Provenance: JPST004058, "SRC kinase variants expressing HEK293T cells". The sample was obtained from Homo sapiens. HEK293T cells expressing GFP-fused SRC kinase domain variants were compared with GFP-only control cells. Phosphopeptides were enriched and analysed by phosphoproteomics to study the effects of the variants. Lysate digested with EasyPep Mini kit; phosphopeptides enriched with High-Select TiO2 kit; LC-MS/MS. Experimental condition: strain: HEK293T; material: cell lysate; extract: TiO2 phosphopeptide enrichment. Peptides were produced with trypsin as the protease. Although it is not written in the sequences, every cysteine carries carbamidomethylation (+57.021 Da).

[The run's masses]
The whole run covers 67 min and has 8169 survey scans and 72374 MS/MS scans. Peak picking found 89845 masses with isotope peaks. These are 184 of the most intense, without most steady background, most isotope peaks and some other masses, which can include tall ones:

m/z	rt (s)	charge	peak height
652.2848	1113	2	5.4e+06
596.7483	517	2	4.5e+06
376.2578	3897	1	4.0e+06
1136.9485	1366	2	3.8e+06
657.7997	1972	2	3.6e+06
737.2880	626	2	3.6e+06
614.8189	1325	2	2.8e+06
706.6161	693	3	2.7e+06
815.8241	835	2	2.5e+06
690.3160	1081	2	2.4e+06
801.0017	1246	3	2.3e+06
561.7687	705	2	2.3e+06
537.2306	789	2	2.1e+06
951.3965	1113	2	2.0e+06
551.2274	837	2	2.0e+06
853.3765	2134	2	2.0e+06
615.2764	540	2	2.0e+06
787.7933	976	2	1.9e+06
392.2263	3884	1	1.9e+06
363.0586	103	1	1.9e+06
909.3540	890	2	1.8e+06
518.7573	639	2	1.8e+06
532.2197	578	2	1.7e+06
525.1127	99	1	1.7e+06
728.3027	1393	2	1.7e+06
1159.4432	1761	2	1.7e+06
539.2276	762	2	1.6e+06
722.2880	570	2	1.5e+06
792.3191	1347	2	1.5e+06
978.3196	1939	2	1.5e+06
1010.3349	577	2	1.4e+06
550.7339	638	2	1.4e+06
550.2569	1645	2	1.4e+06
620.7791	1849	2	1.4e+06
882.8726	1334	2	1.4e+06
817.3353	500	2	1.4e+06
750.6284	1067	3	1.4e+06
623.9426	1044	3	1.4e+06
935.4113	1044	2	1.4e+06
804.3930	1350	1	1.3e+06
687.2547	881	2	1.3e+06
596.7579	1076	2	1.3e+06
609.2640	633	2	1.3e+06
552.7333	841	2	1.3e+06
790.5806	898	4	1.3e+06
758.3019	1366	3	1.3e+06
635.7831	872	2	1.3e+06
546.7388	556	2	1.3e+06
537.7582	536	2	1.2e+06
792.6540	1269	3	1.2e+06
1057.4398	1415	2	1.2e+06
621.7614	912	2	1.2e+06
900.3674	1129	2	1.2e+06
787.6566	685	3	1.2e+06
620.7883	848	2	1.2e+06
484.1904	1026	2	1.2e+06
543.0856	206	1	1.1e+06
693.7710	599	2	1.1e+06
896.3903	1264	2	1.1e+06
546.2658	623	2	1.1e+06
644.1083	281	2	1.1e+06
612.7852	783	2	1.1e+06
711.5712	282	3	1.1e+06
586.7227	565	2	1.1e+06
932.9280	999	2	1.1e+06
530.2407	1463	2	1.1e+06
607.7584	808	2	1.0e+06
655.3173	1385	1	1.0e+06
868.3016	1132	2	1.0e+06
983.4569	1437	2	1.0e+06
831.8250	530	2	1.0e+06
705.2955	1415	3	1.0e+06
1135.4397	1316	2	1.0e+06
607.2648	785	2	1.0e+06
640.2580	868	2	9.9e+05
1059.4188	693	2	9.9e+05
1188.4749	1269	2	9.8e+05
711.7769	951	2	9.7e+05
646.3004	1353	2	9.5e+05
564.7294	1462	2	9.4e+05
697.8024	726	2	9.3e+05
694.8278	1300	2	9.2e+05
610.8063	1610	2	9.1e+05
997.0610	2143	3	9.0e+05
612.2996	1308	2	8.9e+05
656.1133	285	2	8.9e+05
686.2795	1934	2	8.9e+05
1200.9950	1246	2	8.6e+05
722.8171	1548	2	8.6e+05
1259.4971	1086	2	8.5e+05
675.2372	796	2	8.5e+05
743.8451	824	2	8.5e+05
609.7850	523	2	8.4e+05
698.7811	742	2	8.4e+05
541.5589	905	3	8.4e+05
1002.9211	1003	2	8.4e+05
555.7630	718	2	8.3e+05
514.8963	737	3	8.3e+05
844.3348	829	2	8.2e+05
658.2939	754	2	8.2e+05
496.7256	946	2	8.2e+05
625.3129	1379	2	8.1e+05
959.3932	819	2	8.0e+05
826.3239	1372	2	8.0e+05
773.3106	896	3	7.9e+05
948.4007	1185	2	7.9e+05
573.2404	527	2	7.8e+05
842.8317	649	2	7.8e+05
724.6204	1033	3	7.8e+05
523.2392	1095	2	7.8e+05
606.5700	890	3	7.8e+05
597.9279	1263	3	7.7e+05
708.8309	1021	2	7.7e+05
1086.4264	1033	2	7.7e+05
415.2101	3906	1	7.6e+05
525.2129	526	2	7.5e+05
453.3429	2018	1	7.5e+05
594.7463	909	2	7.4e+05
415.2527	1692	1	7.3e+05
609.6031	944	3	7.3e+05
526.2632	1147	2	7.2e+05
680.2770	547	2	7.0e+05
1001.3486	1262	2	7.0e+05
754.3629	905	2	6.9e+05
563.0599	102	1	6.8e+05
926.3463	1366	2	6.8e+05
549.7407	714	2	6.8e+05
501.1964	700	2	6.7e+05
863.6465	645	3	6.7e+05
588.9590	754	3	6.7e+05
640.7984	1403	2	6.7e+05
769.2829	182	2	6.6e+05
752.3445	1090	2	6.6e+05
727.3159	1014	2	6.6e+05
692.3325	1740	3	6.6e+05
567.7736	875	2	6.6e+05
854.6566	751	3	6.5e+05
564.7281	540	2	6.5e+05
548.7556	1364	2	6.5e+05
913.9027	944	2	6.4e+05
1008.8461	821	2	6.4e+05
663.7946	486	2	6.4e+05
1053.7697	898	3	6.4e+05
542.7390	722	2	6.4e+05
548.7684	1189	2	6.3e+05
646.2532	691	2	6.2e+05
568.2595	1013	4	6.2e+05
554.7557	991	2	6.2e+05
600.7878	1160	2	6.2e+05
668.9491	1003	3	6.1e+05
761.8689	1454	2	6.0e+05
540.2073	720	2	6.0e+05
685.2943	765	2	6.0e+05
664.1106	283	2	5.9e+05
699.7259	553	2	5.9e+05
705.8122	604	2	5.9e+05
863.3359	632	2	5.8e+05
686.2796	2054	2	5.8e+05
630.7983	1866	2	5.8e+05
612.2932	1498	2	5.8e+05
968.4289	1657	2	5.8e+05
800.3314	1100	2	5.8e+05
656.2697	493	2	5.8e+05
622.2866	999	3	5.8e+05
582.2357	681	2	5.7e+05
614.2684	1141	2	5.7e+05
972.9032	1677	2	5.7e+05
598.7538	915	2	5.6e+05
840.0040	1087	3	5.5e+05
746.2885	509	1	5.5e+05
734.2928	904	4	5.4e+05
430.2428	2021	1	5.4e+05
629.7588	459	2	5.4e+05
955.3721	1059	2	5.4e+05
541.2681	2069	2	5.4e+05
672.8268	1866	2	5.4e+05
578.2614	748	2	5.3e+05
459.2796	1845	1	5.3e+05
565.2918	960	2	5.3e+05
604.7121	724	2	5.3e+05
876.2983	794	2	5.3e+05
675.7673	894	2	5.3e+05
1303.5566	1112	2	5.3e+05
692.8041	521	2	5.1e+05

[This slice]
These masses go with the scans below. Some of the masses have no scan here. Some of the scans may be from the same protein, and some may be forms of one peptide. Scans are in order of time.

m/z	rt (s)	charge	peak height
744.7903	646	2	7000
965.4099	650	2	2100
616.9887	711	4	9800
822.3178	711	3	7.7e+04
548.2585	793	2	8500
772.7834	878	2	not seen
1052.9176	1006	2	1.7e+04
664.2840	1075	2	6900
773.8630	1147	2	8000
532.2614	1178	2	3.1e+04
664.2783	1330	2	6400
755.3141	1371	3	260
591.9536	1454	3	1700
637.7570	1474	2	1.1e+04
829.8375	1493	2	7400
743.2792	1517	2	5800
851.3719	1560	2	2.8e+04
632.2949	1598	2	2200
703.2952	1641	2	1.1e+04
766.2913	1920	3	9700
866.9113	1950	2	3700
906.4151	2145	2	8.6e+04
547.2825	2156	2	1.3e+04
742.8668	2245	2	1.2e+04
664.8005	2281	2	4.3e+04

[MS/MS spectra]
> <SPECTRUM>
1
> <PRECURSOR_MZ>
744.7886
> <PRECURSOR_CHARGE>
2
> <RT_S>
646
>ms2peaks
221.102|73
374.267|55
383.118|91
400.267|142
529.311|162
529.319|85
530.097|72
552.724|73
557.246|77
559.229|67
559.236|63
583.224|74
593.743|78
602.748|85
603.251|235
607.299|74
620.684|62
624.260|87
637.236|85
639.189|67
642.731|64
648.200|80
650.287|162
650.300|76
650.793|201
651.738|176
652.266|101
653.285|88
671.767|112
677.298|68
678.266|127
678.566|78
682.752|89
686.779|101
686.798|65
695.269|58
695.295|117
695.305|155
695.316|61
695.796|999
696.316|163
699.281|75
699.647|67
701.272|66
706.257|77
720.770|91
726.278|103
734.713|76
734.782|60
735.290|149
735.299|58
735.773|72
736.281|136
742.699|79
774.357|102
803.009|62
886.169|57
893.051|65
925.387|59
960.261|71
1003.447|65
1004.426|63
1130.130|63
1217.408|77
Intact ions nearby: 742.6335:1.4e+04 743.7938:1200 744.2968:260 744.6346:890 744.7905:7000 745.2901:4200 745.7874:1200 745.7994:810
Sequence: SVSCS[+79.9663]DEDEKPR
Match confidence: probable
Alternatives: SVS[+79.9663]CSDEDEKPR - outside chance
These differ only in where the modification sits.
From: BRCA2-interacting transcriptional repressor EMSY (EMSY, Q7Z589)
Annotation (first sequence):
m/z 400.267: y3+
m/z 529.311: y4+
m/z 530.097: int SCS[+79.9663]D
m/z 559.236: y9-H3PO4++
m/z 602.748: y10-H3PO4++
m/z 642.731: y10-H2O++
m/z 651.738: y10++
m/z 695.796: parent-H3PO4++
m/z 701.272: y11++
m/z 736.281: parent-NH3++
m/z 960.261: b8+
m/z 1217.408: b10+

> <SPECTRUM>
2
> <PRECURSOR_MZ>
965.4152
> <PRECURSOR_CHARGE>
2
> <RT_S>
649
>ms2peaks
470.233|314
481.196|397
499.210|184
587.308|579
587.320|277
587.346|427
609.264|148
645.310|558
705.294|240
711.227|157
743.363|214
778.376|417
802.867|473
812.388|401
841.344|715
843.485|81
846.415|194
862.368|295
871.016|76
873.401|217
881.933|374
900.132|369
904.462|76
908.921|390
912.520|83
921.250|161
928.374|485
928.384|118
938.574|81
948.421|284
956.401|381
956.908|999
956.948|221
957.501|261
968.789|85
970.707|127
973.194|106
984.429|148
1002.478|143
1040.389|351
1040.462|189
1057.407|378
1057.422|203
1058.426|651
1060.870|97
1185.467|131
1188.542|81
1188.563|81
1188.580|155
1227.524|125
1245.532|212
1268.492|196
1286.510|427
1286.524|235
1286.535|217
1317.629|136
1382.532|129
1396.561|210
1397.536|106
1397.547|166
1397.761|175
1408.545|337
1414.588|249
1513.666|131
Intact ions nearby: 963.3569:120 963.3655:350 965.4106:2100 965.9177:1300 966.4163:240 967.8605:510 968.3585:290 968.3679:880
Sequence: SSQNVQTQESSS[+79.9663]PQSQK
Match confidence: favoured
Alternatives: SSQNVQTQESS[+79.9663]SPQSQK - outside chance
These differ only in where the modification sits.
From: Glutamine and serine-rich protein 1 (QSER1, Q2KHR3)
Annotation (first sequence):
m/z 470.233: int QNVQ
m/z 499.210: b5-NH3+
m/z 587.320: y5+
m/z 743.363: y7-H3PO4+
m/z 841.344: y7+
m/z 873.401: b8+
m/z 928.374: y8+
m/z 956.401: parent-H2O++
m/z 956.908: parent-NH3++
m/z 984.429: b9-H2O+
m/z 1040.389: y9-NH3+
m/z 1057.422: y9+
m/z 1185.467: y10+
m/z 1188.542: y11-H3PO4+
m/z 1245.532: b12-H3PO4+
m/z 1268.492: y11-H2O+
m/z 1286.524: y11+
m/z 1396.561: y12-H2O+
m/z 1397.547: y12-NH3+
m/z 1414.588: y12+
m/z 1513.666: y13+

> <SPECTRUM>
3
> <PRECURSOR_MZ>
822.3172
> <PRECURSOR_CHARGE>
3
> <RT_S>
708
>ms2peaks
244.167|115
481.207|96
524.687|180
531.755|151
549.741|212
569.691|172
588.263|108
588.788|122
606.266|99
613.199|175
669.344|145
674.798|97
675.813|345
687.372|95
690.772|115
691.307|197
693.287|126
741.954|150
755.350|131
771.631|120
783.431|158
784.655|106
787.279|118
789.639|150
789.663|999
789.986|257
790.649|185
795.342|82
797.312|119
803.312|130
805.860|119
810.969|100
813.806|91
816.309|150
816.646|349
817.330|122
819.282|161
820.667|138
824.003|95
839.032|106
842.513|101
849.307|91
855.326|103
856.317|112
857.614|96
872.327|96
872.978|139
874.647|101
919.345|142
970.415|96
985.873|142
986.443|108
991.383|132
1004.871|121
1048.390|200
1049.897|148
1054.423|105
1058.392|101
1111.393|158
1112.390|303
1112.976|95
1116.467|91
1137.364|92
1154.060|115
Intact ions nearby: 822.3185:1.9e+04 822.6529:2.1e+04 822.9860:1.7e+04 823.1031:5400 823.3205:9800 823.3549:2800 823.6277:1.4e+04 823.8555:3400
Sequence: GPSQEEEDNHS[+79.9663]DEEDRASEPK
Match confidence: probable
From: Zinc finger CCCH domain-containing protein 18 (ZC3H18, Q86VM9)
Annotation:
m/z 244.167: y2+
m/z 481.207: b5-H2O+
m/z 588.263: y10++
m/z 687.372: y6+
m/z 691.307: y12-H3PO4++
m/z 741.954: y18+++
m/z 789.663: parent-H3PO4+++
m/z 797.312: y13++
m/z 803.312: y20+++
m/z 816.309: parent-H2O+++
m/z 816.646: parent-NH3+++
m/z 872.327: b8+
m/z 919.345: y15++
m/z 1048.390: y17++
m/z 1111.393: b19++

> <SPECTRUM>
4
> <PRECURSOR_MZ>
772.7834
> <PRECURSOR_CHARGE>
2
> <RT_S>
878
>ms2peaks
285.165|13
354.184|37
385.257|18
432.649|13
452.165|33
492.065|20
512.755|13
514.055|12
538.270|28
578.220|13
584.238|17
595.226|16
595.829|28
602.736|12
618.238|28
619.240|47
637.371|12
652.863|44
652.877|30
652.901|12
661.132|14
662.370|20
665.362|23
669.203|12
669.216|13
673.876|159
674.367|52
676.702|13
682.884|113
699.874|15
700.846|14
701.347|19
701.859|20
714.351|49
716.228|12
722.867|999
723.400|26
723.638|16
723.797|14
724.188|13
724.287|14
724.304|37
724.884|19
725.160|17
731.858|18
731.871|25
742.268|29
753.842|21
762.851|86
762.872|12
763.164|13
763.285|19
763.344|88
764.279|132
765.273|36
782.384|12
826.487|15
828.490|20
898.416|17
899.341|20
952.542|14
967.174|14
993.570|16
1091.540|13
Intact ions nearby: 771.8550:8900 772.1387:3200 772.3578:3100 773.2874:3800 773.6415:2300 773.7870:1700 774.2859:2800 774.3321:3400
Sequence: S[+79.9663]GS[+79.9663]MDPSGAHPSVR
Match confidence: outside chance
Alternatives: S[+79.9663]GSMDPS[+79.9663]GAHPSVR - outside chance; S[+79.9663]GSMDPSGAHPS[+79.9663]VR - outside chance
These differ only in where the modification sits.
From: KH domain-containing, RNA-binding, signal transduction-associated protein 1 (KHDRBS1, Q07666), if the peptide is right
Annotation (first sequence):
m/z 723.400: y7+
m/z 723.797: parent-H3PO4++
m/z 724.188: b7-H3PO4+
m/z 764.279: parent-NH3++

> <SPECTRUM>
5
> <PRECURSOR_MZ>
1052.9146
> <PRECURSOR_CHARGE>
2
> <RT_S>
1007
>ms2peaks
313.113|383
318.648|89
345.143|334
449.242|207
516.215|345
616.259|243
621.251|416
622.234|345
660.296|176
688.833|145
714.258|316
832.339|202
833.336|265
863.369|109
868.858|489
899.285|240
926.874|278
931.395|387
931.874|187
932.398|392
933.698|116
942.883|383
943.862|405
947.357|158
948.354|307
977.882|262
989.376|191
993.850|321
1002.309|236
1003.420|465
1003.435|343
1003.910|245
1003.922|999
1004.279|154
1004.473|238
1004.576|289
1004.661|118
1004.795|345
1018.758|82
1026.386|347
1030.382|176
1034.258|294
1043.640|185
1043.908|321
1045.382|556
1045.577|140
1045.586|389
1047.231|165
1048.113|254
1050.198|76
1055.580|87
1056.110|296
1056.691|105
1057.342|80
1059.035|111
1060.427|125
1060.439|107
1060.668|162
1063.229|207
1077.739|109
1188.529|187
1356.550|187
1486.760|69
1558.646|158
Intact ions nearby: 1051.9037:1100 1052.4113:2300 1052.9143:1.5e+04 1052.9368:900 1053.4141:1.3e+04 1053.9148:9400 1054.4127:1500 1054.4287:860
Sequence: ENTEFS[+79.9663]ELELQEWY[+79.9663]K
Match confidence: probable
Alternatives: ENT[+79.9663]EFSELELQEWY[+79.9663]K - outside chance
These differ only in where the modification sits.
From: Neuron-specific calcium-binding protein hippocalcin (HPCA, P84074)
Annotation (first sequence):
m/z 345.143: b3+
m/z 621.251: b5+
m/z 833.336: y5+
m/z 899.285: b7-H2O+
m/z 932.398: b8-H3PO4+
m/z 1003.922: parent-H3PO4++
m/z 1030.382: b8+
m/z 1043.908: parent-H2O++
m/z 1188.529: y8+

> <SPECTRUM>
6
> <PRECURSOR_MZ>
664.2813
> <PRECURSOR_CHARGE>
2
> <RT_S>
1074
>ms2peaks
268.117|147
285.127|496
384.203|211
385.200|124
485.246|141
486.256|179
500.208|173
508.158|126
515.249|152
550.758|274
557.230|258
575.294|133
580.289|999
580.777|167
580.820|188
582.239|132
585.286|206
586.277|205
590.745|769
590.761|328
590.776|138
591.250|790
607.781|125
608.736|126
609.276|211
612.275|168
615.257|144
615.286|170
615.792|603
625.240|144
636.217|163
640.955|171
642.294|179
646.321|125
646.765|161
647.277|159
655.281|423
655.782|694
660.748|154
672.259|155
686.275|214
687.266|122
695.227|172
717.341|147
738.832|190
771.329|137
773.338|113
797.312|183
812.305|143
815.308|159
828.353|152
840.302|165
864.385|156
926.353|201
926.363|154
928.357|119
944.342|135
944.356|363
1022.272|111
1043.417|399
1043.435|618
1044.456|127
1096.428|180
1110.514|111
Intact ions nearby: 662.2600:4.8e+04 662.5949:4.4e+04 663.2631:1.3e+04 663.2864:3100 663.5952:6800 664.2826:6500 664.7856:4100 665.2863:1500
Sequence: no reliable match

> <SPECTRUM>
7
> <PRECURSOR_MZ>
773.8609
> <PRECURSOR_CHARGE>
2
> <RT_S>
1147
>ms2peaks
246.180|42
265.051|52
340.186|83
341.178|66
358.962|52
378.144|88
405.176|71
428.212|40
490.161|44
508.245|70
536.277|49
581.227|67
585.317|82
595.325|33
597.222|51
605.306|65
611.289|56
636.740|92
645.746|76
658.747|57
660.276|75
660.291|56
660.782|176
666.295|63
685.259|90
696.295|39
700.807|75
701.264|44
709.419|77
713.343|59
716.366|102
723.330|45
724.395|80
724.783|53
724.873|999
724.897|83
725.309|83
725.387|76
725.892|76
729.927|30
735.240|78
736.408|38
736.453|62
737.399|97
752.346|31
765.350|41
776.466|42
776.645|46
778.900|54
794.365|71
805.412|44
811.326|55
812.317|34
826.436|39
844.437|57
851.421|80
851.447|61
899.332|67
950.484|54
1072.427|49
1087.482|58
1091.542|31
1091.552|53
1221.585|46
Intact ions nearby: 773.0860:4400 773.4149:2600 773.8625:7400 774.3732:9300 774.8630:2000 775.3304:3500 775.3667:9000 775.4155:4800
Sequence: VKEEHLDVAS[+79.9663]PDK
Match confidence: secure
From: Lethal(3)malignant brain tumor-like protein 2 (L3MBTL2, Q969R5)
Annotation:
m/z 340.186: b3-NH3+
m/z 341.178: y3-H2O+
m/z 428.212: y4-H3PO4+
m/z 597.222: y5+
m/z 605.306: b5-H2O+
m/z 611.289: y11-H3PO4++
m/z 660.276: y11++
m/z 696.295: y6+
m/z 700.807: b12++
m/z 713.343: y7-H3PO4+
m/z 724.873: parent-H3PO4++
m/z 736.408: b6+
m/z 765.350: parent-NH3++
m/z 811.326: y7+
m/z 826.436: y8-H3PO4+
m/z 851.421: b7+
m/z 950.484: b8+
m/z 1221.585: y11-H3PO4+

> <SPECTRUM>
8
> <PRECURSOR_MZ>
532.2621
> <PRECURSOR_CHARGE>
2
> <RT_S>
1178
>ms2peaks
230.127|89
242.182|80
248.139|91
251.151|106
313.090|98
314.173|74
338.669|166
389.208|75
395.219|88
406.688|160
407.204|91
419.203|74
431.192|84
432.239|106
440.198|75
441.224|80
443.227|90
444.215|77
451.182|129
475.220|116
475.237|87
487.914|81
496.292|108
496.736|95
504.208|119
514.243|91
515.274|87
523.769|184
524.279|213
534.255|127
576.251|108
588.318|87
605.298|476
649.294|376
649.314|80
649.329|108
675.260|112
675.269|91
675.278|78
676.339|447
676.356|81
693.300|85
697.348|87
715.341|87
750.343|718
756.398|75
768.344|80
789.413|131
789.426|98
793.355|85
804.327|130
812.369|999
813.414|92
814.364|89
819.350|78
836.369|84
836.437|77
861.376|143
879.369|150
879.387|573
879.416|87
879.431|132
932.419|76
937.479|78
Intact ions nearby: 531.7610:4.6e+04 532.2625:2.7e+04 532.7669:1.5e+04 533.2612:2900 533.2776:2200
Sequence: ALETCGGDLK
Match confidence: probable
From: Elongation factor Ts, mitochondrial (TSFM, P43897)
Annotation:
m/z 314.173: b3+
m/z 431.192: y8-H2O++
m/z 432.239: y4+
m/z 440.198: y8++
m/z 496.736: y9++
m/z 504.208: int LETC
m/z 649.294: y6+
m/z 750.343: y7+
m/z 804.327: b8+
m/z 861.376: y8-H2O+
m/z 879.387: y8+

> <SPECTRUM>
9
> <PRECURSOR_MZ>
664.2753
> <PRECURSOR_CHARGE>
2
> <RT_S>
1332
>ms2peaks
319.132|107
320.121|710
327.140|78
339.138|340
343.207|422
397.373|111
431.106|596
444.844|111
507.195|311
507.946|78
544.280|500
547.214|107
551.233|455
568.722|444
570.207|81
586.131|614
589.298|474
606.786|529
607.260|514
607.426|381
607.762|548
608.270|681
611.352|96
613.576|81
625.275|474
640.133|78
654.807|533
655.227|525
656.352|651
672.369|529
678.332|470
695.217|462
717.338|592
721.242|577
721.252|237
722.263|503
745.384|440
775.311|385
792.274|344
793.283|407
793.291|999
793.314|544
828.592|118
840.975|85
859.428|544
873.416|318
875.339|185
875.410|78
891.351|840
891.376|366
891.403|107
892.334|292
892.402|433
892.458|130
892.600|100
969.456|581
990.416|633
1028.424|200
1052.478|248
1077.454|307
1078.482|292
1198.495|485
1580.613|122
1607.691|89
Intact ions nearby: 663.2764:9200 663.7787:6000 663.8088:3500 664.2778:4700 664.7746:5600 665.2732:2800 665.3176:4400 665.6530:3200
Sequence: SYSVVASEY[+79.9663]DK
Match confidence: secure
From: E3 ubiquitin-protein ligase MYCBP2 (MYCBP2, O75592)
Annotation:
m/z 320.121: b3-H2O+
m/z 589.298: b6-H2O+
m/z 721.242: y5+
m/z 792.274: y6+
m/z 891.351: y7+
m/z 990.416: y8+
m/z 1077.454: y9+

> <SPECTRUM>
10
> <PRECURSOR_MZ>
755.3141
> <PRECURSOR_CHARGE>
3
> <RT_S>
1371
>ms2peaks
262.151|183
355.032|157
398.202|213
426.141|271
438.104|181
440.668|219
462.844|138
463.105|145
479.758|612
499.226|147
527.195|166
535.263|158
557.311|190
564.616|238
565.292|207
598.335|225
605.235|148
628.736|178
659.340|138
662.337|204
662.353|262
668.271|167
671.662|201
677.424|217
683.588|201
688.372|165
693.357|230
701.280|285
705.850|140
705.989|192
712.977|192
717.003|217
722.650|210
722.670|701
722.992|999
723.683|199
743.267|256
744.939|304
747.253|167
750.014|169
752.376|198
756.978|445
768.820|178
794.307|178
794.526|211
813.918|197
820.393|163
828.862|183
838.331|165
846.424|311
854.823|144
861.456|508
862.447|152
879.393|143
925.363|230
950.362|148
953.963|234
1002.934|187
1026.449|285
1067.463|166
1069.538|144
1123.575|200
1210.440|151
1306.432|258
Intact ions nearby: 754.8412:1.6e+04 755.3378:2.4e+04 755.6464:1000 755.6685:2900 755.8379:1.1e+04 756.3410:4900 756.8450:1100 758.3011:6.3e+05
Sequence: [+42.0106]-MDHTEGS[+79.9663]PAEEPPAHAPSPGK
Match confidence: probable
From: Recombining binding protein suppressor of hairless (RBPJ, Q06330)
Annotation:
m/z 426.141: b3+
m/z 479.758: y10++
m/z 527.195: b4+
m/z 693.357: y7+
m/z 722.650: parent-H3PO4+++
m/z 820.393: y17-H3PO4++
m/z 854.823: b15++
m/z 861.456: y9+
m/z 950.362: b9-H3PO4+
m/z 1069.538: y11-H2O+
m/z 1306.432: b11+

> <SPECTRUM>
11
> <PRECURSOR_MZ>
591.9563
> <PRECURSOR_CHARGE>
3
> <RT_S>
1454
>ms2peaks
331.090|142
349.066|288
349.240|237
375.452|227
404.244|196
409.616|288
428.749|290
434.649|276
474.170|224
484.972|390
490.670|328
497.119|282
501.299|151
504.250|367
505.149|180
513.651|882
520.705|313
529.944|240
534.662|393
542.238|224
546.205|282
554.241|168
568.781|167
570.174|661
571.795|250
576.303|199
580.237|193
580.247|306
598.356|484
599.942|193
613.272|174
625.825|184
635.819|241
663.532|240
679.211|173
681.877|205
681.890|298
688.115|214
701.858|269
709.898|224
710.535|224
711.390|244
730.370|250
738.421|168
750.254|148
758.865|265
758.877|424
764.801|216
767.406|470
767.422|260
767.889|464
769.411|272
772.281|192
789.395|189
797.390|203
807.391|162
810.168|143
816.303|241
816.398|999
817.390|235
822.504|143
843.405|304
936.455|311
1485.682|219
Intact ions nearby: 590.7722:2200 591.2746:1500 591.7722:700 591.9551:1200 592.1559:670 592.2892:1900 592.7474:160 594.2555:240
Sequence: AADGGERPLAAS[+79.9663]PPGTVK
Match confidence: probable
From: Protein Wiz (WIZ, O95785)
Annotation:
m/z 404.244: y4+
m/z 501.299: y5+
m/z 580.247: b12-NH3++
m/z 598.356: y6+
m/z 701.858: y13++
m/z 709.898: y15-H3PO4++
m/z 730.370: y14++
m/z 738.421: y8-H3PO4+
m/z 758.877: y15++
m/z 767.406: y16-H3PO4++
m/z 807.391: y16-H2O++
m/z 816.398: y16++
m/z 843.405: y17-NH3++

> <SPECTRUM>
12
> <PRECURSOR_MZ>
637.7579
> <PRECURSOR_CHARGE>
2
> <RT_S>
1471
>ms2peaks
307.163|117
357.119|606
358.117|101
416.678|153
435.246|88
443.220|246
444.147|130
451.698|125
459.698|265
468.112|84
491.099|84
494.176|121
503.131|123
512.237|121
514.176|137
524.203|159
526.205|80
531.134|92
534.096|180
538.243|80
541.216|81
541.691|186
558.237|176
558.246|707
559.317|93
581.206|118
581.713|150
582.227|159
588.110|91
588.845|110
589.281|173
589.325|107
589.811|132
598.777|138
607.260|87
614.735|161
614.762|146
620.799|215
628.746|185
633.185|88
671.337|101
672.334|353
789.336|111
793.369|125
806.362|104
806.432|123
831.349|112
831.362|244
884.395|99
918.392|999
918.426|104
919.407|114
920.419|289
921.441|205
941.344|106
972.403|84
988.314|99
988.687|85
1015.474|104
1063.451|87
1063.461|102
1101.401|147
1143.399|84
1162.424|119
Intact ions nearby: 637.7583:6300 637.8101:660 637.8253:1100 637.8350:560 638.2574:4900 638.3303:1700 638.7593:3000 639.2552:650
Sequence: LY[+79.9663]SCLDHMR
Match confidence: secure
From: HBS1-like protein (HBS1L, Q9Y450)
Annotation:
m/z 357.119: b2+
m/z 443.220: y3+
m/z 444.147: b3+
m/z 459.698: y7++
m/z 491.099: int Y[+79.9663]SC
m/z 526.205: int CLDH
m/z 541.216: y4-NH3+
m/z 541.691: b8-H2O++
m/z 558.246: y4+
m/z 581.206: y8++
m/z 581.713: y8++ M+1
m/z 628.746: parent-H2O++
m/z 671.337: y5+
m/z 831.362: y6+
m/z 918.392: y7+
m/z 1143.399: y8-H2O+

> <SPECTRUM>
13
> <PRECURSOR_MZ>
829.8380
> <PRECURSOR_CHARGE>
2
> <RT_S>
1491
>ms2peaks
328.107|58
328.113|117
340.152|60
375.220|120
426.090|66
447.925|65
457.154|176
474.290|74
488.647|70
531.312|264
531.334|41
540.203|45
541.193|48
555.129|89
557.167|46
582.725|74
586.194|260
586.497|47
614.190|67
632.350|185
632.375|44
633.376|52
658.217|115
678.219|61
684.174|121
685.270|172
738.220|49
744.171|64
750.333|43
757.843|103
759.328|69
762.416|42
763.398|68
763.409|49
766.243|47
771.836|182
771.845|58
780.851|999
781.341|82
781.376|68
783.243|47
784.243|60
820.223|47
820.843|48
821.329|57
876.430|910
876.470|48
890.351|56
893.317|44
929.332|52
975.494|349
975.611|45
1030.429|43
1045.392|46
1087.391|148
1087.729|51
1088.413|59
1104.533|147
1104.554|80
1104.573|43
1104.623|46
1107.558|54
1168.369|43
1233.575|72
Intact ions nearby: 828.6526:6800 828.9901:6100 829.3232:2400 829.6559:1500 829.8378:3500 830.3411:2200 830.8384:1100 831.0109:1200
Sequence: S[+79.9663]EEEEVDETGVEVK
Match confidence: secure
From: Nascent polypeptide-associated complex subunit alpha (NACA, Q13765) (or a close relative)
Annotation:
m/z 328.113: b3-H3PO4+
m/z 375.220: y3+
m/z 426.090: b3+
m/z 457.154: b4-H3PO4+
m/z 474.290: y4+
m/z 531.312: y5+
m/z 555.129: b4+
m/z 586.194: b5-H3PO4+
m/z 632.350: y6+
m/z 684.174: b5+
m/z 685.270: b6-H3PO4+
m/z 780.851: parent-H3PO4++
m/z 783.243: b6+
m/z 821.329: parent-NH3++
m/z 876.430: y8+
m/z 929.332: b8-H3PO4+
m/z 975.494: y9+
m/z 1087.391: b10-H3PO4+
m/z 1104.533: y10+
m/z 1233.575: y11+

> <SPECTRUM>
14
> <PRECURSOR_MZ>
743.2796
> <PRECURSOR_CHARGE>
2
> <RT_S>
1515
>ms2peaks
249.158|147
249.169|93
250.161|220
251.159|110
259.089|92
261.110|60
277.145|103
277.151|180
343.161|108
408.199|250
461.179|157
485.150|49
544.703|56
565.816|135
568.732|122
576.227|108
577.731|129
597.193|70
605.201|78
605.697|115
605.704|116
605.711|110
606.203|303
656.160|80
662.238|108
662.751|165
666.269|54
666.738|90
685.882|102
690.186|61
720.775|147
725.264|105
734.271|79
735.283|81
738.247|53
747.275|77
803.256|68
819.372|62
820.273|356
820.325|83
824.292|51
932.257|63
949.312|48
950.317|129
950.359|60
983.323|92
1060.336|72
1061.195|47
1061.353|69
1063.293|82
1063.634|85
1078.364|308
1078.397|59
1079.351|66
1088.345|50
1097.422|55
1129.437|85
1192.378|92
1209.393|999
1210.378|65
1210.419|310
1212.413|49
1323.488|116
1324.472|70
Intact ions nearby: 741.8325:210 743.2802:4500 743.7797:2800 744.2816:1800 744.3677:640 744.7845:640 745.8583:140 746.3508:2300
Sequence: YLMEEDEDAY[+79.9663]K
Match confidence: secure
From: Large ribosomal subunit protein uL18 (RPL5, P46777)
Annotation:
m/z 249.158: a2+
m/z 277.151: b2+
m/z 408.199: b3+
m/z 461.179: y3+
m/z 605.201: y9++
m/z 605.704: y9++ M+1
m/z 666.269: b5+
m/z 734.271: parent-H2O++
m/z 803.256: y6-NH3+
m/z 820.273: y6+
m/z 949.312: y7+
m/z 1060.336: y8-H2O+
m/z 1078.364: y8+
m/z 1078.397: b9-H2O+
m/z 1192.378: y9-NH3+
m/z 1209.393: y9+

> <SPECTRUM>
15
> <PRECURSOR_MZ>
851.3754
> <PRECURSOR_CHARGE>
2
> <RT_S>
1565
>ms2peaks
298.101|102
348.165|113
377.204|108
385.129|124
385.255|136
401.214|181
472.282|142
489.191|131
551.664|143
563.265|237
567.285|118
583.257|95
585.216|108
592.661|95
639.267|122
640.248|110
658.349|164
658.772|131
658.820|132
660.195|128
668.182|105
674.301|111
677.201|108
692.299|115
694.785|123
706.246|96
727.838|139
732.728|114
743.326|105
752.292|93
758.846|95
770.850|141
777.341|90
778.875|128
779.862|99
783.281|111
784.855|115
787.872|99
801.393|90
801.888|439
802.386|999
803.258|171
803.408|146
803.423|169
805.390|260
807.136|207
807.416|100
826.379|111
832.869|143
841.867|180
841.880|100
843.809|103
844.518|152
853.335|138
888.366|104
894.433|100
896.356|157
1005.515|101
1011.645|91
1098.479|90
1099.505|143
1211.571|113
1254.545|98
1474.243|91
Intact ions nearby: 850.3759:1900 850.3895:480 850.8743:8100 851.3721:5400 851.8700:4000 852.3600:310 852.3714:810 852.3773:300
Sequence: NTAS[+79.9663]QNSILEEGETK as its M+1 isotope
Match confidence: favoured
From: Disks large-associated protein 5 (DLGAP5, Q15398), if the peptide is right
Annotation:
m/z 377.204: y3+
m/z 563.265: y5+
m/z 658.820: y12-H3PO4++
m/z 674.301: y6-H2O+
m/z 692.299: y6+
m/z 743.326: y13++
m/z 783.281: b7+
m/z 784.855: y14-H2O++
m/z 801.888: parent-H3PO4++
m/z 802.386: parent-H3PO4++ M+1
m/z 805.390: y7+
m/z 841.867: parent-H2O++
m/z 896.356: b8+
m/z 1005.515: y9+

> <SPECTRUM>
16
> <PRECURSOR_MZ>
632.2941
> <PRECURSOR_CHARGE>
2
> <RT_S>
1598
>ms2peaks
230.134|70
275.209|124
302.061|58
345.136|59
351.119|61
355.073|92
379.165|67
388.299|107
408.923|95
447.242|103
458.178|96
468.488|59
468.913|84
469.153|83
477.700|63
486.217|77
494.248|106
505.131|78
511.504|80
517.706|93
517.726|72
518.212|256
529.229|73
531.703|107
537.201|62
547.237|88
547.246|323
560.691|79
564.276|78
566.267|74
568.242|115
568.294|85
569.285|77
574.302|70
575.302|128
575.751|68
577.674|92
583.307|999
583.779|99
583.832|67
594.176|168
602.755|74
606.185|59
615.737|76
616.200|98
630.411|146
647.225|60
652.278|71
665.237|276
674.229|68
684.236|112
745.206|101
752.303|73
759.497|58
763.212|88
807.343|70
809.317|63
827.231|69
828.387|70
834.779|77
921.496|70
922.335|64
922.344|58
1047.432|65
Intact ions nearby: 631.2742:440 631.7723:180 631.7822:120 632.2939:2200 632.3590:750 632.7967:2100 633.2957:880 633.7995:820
Sequence: SFNCS[+79.9663]SLLKK
Match confidence: outside chance
Alternatives: SFNCSS[+79.9663]LLKK - outside chance; S[+79.9663]FNCSSLLKK - outside chance
These differ only in where the modification sits.
From: Zinc finger protein 28 (ZNF28, P17035) (or a close relative)
Annotation (first sequence):
m/z 275.209: y2+
m/z 388.299: y3+
m/z 583.307: parent-H3PO4++
m/z 665.237: b6-H3PO4+
m/z 745.206: b6-H2O+
m/z 763.212: b6+

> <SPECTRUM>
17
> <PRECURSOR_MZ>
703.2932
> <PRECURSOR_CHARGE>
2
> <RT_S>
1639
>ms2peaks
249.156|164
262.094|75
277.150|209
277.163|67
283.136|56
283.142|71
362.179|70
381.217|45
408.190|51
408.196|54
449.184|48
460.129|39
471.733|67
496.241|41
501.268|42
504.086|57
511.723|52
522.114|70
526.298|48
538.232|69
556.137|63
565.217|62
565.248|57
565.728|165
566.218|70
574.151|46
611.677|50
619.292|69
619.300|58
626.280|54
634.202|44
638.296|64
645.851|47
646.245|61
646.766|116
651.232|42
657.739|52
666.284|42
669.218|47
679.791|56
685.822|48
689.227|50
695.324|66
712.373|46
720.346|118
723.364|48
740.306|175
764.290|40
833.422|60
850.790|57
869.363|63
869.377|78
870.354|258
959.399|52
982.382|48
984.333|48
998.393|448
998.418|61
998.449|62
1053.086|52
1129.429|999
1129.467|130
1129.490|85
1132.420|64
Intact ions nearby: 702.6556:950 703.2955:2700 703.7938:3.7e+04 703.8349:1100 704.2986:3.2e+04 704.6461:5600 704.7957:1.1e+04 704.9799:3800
Relative to scan 14, the neutral mass is about 79.97 Da lighter. Shared peaks include that scan's b2+, b3+ and b5+. Shifted by that mass, divided by the ion's charge: scan 14's y6+ to 740.306, y8+ to 998.393, y9+ to 1129.429, y9++ to 565.217.
Sequence: YLMEEDEDAYK
Match confidence: secure
From: Large ribosomal subunit protein uL18 (RPL5, P46777)
Annotation:
m/z 249.156: a2+
m/z 277.150: b2+
m/z 381.217: y3+
m/z 408.196: b3+
m/z 496.241: y4+
m/z 565.217: y9++
m/z 666.284: b5+
m/z 740.306: y6+
m/z 869.363: y7+
m/z 998.393: y8+
m/z 1129.429: y9+

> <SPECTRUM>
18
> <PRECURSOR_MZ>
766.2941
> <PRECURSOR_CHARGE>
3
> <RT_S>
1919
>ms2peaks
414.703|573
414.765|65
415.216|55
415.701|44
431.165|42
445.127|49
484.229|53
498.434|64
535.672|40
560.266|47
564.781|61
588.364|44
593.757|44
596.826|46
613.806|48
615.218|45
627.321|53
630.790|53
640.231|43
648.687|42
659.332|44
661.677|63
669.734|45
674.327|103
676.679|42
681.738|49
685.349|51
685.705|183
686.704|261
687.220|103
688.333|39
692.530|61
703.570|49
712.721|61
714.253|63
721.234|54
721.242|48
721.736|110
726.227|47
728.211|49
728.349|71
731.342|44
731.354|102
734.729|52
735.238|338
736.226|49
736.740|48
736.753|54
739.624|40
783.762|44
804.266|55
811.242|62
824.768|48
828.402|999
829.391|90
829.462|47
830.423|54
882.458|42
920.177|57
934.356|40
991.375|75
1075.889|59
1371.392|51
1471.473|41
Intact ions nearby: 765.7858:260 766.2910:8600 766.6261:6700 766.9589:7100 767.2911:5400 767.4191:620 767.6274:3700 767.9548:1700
Sequence: no reliable match

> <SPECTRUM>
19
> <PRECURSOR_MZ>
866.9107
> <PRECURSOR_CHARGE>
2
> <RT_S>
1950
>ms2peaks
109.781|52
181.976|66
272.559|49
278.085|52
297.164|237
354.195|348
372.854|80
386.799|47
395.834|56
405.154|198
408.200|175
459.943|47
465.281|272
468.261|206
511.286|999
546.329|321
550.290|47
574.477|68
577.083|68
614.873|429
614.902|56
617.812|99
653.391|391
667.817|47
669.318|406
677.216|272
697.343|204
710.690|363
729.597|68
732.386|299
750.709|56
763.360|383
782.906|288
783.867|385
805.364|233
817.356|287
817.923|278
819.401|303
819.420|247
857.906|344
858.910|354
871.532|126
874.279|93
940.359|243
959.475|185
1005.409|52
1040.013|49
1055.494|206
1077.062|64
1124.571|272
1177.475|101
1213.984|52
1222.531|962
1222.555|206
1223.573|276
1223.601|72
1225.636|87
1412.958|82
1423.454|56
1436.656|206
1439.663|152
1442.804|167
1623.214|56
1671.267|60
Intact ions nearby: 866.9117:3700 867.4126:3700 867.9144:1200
Sequence: APQTLPS[+79.9663]PEADALAGSK
Match confidence: probable
From: Homeobox protein Hox-C9 (HOXC9, P31274)
Annotation:
m/z 511.286: b5+
m/z 677.216: int PS[+79.9663]PEAD
m/z 732.386: y8+
m/z 817.923: parent-H3PO4++
m/z 857.906: parent-H2O++
m/z 1222.531: y12+
m/z 1436.656: y14+

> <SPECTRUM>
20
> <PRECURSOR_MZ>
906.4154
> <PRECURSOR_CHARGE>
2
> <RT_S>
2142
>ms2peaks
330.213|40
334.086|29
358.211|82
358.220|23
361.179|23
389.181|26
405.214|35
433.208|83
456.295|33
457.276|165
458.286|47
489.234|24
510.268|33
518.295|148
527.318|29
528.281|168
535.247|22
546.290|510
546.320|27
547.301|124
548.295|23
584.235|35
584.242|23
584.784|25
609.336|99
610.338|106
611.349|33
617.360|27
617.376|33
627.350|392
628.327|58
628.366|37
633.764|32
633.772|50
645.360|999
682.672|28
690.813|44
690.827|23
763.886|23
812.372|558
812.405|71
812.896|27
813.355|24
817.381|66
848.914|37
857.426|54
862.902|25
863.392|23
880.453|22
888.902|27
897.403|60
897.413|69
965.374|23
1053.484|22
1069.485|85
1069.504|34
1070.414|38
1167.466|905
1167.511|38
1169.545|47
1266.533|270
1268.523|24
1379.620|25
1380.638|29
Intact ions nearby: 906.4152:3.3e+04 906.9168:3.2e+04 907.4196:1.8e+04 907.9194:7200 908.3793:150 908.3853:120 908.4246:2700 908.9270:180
Sequence: STPFIVPSS[+79.9663]PTEQEGR
Match confidence: favoured
Alternatives: STPFIVPSSPT[+79.9663]EQEGR - outside chance; STPFIVPS[+79.9663]SPTEQEGR - outside chance
These differ only in where the modification sits.
From: TP53-binding protein 1 (TP53BP1, Q12888)
Annotation (first sequence):
m/z 358.211: int PFI
m/z 361.179: y3+
m/z 405.214: a4+
m/z 433.208: b4+
m/z 518.295: a5+
m/z 528.281: b5-H2O+
m/z 535.247: y10-H3PO4++
m/z 546.290: b5+
m/z 584.235: y10++
m/z 584.784: y11-H3PO4++
m/z 617.360: a6+
m/z 627.350: b6-H2O+
m/z 633.772: y11++
m/z 645.360: b6+
m/z 812.372: y14++
m/z 857.426: parent-H3PO4++
m/z 862.902: y15++
m/z 897.413: parent-H2O++
m/z 965.374: y8-H2O+
m/z 1069.485: y10-H3PO4+
m/z 1070.414: y9+
m/z 1167.466: y10+
m/z 1266.533: y11+
m/z 1379.620: y12+

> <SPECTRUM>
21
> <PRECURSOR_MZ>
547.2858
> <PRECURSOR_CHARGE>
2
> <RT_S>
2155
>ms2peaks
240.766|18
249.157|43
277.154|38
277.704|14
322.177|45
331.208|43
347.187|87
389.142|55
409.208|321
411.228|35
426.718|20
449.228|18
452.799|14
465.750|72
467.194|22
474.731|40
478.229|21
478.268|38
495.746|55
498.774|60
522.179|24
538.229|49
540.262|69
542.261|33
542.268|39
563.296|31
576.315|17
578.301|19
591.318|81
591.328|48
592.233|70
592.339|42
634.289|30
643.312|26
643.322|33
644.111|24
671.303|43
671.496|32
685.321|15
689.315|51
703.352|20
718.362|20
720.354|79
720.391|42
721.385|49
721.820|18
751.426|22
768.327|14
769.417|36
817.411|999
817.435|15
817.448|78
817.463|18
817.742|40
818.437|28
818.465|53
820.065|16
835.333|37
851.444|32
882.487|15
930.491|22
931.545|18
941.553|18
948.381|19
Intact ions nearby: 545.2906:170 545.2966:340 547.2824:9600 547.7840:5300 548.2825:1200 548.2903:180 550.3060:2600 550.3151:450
Sequence: YLPELMAEK
Match confidence: secure
From: KH domain-containing, RNA-binding, signal transduction-associated protein 1 (KHDRBS1, Q07666) (or a close relative)
Annotation:
m/z 249.157: a2+
m/z 277.154: b2+
m/z 347.187: y3+
m/z 409.208: y7++
m/z 465.750: y8++
m/z 478.229: y4+
m/z 542.261: int PELMA
m/z 591.318: y5+
m/z 671.303: int PELMAE
m/z 720.354: y6+
m/z 817.411: y7+
m/z 930.491: y8+

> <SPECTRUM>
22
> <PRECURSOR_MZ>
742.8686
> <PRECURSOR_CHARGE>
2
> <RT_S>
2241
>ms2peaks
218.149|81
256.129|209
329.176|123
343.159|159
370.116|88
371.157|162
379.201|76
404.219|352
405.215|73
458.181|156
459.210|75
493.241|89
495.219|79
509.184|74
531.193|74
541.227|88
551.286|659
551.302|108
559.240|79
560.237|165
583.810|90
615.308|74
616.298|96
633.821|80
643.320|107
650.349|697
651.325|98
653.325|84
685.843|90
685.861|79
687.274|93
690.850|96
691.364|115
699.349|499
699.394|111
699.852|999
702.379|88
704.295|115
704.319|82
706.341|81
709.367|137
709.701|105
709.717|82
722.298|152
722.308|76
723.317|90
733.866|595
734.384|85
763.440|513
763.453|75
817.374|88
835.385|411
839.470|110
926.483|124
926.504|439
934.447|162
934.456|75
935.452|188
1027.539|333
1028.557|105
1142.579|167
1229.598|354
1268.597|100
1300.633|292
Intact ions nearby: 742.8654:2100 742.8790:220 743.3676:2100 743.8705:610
Sequence: SPASDTYIVFGEAK
Match confidence: secure
From: Nascent polypeptide-associated complex subunit alpha (NACA, Q13765)
Annotation:
m/z 218.149: y2+
m/z 256.129: b3+
m/z 329.176: y3-H2O+
m/z 343.159: b4+
m/z 371.157: int PASD
m/z 404.219: y4+
m/z 458.181: b5+
m/z 541.227: b6-H2O+
m/z 551.286: y5+
m/z 559.240: b6+
m/z 615.308: y11++
m/z 650.349: y6+
m/z 690.850: y13-NH3++
m/z 699.349: y13++
m/z 704.295: b7-H2O+
m/z 722.298: b7+
m/z 733.866: parent-H2O++
m/z 763.440: y7+
m/z 817.374: b8-H2O+
m/z 835.385: b8+
m/z 926.504: y8+
m/z 934.456: b9+
m/z 1027.539: y9+
m/z 1142.579: y10+
m/z 1229.598: y11+
m/z 1300.633: y12+

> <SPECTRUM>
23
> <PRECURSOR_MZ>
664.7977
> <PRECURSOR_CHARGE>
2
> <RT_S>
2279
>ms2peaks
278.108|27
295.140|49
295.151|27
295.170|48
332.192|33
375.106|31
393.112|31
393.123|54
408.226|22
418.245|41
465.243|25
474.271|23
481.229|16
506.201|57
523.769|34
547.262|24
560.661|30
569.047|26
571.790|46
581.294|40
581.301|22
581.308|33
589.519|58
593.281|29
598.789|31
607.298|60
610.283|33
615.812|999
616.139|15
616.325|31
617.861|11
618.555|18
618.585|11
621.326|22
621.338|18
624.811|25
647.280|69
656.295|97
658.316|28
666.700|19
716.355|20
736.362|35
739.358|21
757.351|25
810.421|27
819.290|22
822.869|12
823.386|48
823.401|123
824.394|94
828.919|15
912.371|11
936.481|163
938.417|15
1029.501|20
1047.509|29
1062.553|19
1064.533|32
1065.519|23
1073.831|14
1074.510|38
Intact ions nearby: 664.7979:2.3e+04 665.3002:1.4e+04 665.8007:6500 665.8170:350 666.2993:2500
Sequence: S[+79.9663]PQLSDFGLER
Match confidence: secure
From: Spindle and kinetochore-associated protein 3 (SKA3, Q8IX90)
Annotation:
m/z 295.140: b3-H3PO4+
m/z 375.106: b3-H2O+
m/z 393.112: b3+
m/z 408.226: b4-H3PO4+
m/z 474.271: y4+
m/z 506.201: b4+
m/z 523.769: y9-H2O++
m/z 581.301: y10++
m/z 610.283: b6-H3PO4+
m/z 615.812: parent-H3PO4++
m/z 621.338: y5+
m/z 656.295: parent-NH3++
m/z 736.362: y6+
m/z 757.351: b7-H3PO4+
m/z 823.401: y7+
m/z 936.481: y8+
m/z 1047.509: y9-NH3+
m/z 1064.533: y9+

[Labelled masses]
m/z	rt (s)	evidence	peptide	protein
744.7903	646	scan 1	SVSCS[+79.9663]DEDEKPR (site uncertain)	EMSY
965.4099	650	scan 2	SSQNVQTQESSS[+79.9663]PQSQK (site uncertain)	QSER1
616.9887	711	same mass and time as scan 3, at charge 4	GPSQEEEDNHS[+79.9663]DEEDRASEPK	ZC3H18
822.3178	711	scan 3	GPSQEEEDNHS[+79.9663]DEEDRASEPK	ZC3H18
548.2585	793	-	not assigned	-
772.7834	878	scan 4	S[+79.9663]GS[+79.9663]MDPSGAHPSVR (only a guess)	KHDRBS1, if the peptide is right
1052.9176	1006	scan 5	ENTEFS[+79.9663]ELELQEWY[+79.9663]K (site uncertain)	HPCA
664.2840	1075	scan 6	not assigned	-
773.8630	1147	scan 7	VKEEHLDVAS[+79.9663]PDK	L3MBTL2
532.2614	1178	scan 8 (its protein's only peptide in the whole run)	ALETCGGDLK	TSFM (rests on one peptide)
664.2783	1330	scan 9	SYSVVASEY[+79.9663]DK	MYCBP2
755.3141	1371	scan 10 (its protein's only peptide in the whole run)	[+42.0106]-MDHTEGS[+79.9663]PAEEPPAHAPSPGK	RBPJ (rests on one peptide)
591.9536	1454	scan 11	AADGGERPLAAS[+79.9663]PPGTVK	WIZ
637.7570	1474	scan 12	LY[+79.9663]SCLDHMR	HBS1L
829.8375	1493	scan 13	S[+79.9663]EEEEVDETGVEVK	NACA (or a close relative)
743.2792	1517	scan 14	YLMEEDEDAY[+79.9663]K	RPL5
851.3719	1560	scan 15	NTAS[+79.9663]QNSILEEGETK as its M+1 isotope (uncertain)	DLGAP5, if the peptide is right
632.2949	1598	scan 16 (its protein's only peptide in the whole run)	SFNCS[+79.9663]SLLKK (site uncertain)	ZNF28 (or a close relative) (rests on one peptide)
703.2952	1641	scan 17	YLMEEDEDAYK	RPL5
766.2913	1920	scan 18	not assigned	-
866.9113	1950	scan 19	APQTLPS[+79.9663]PEADALAGSK	HOXC9
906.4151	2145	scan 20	STPFIVPSS[+79.9663]PTEQEGR (site uncertain)	TP53BP1
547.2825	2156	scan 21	YLPELMAEK	KHDRBS1 (or a close relative)
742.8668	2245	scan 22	SPASDTYIVFGEAK	NACA
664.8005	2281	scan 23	S[+79.9663]PQLSDFGLER	SKA3

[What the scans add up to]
- Scans 13 and 22: 2 peptides of Nascent polypeptide-associated complex subunit alpha (NACA, Q13765). These scans cover residues 114-127 and 166-179 of its 215 residues. 1 of the peptides could also come from a close relative.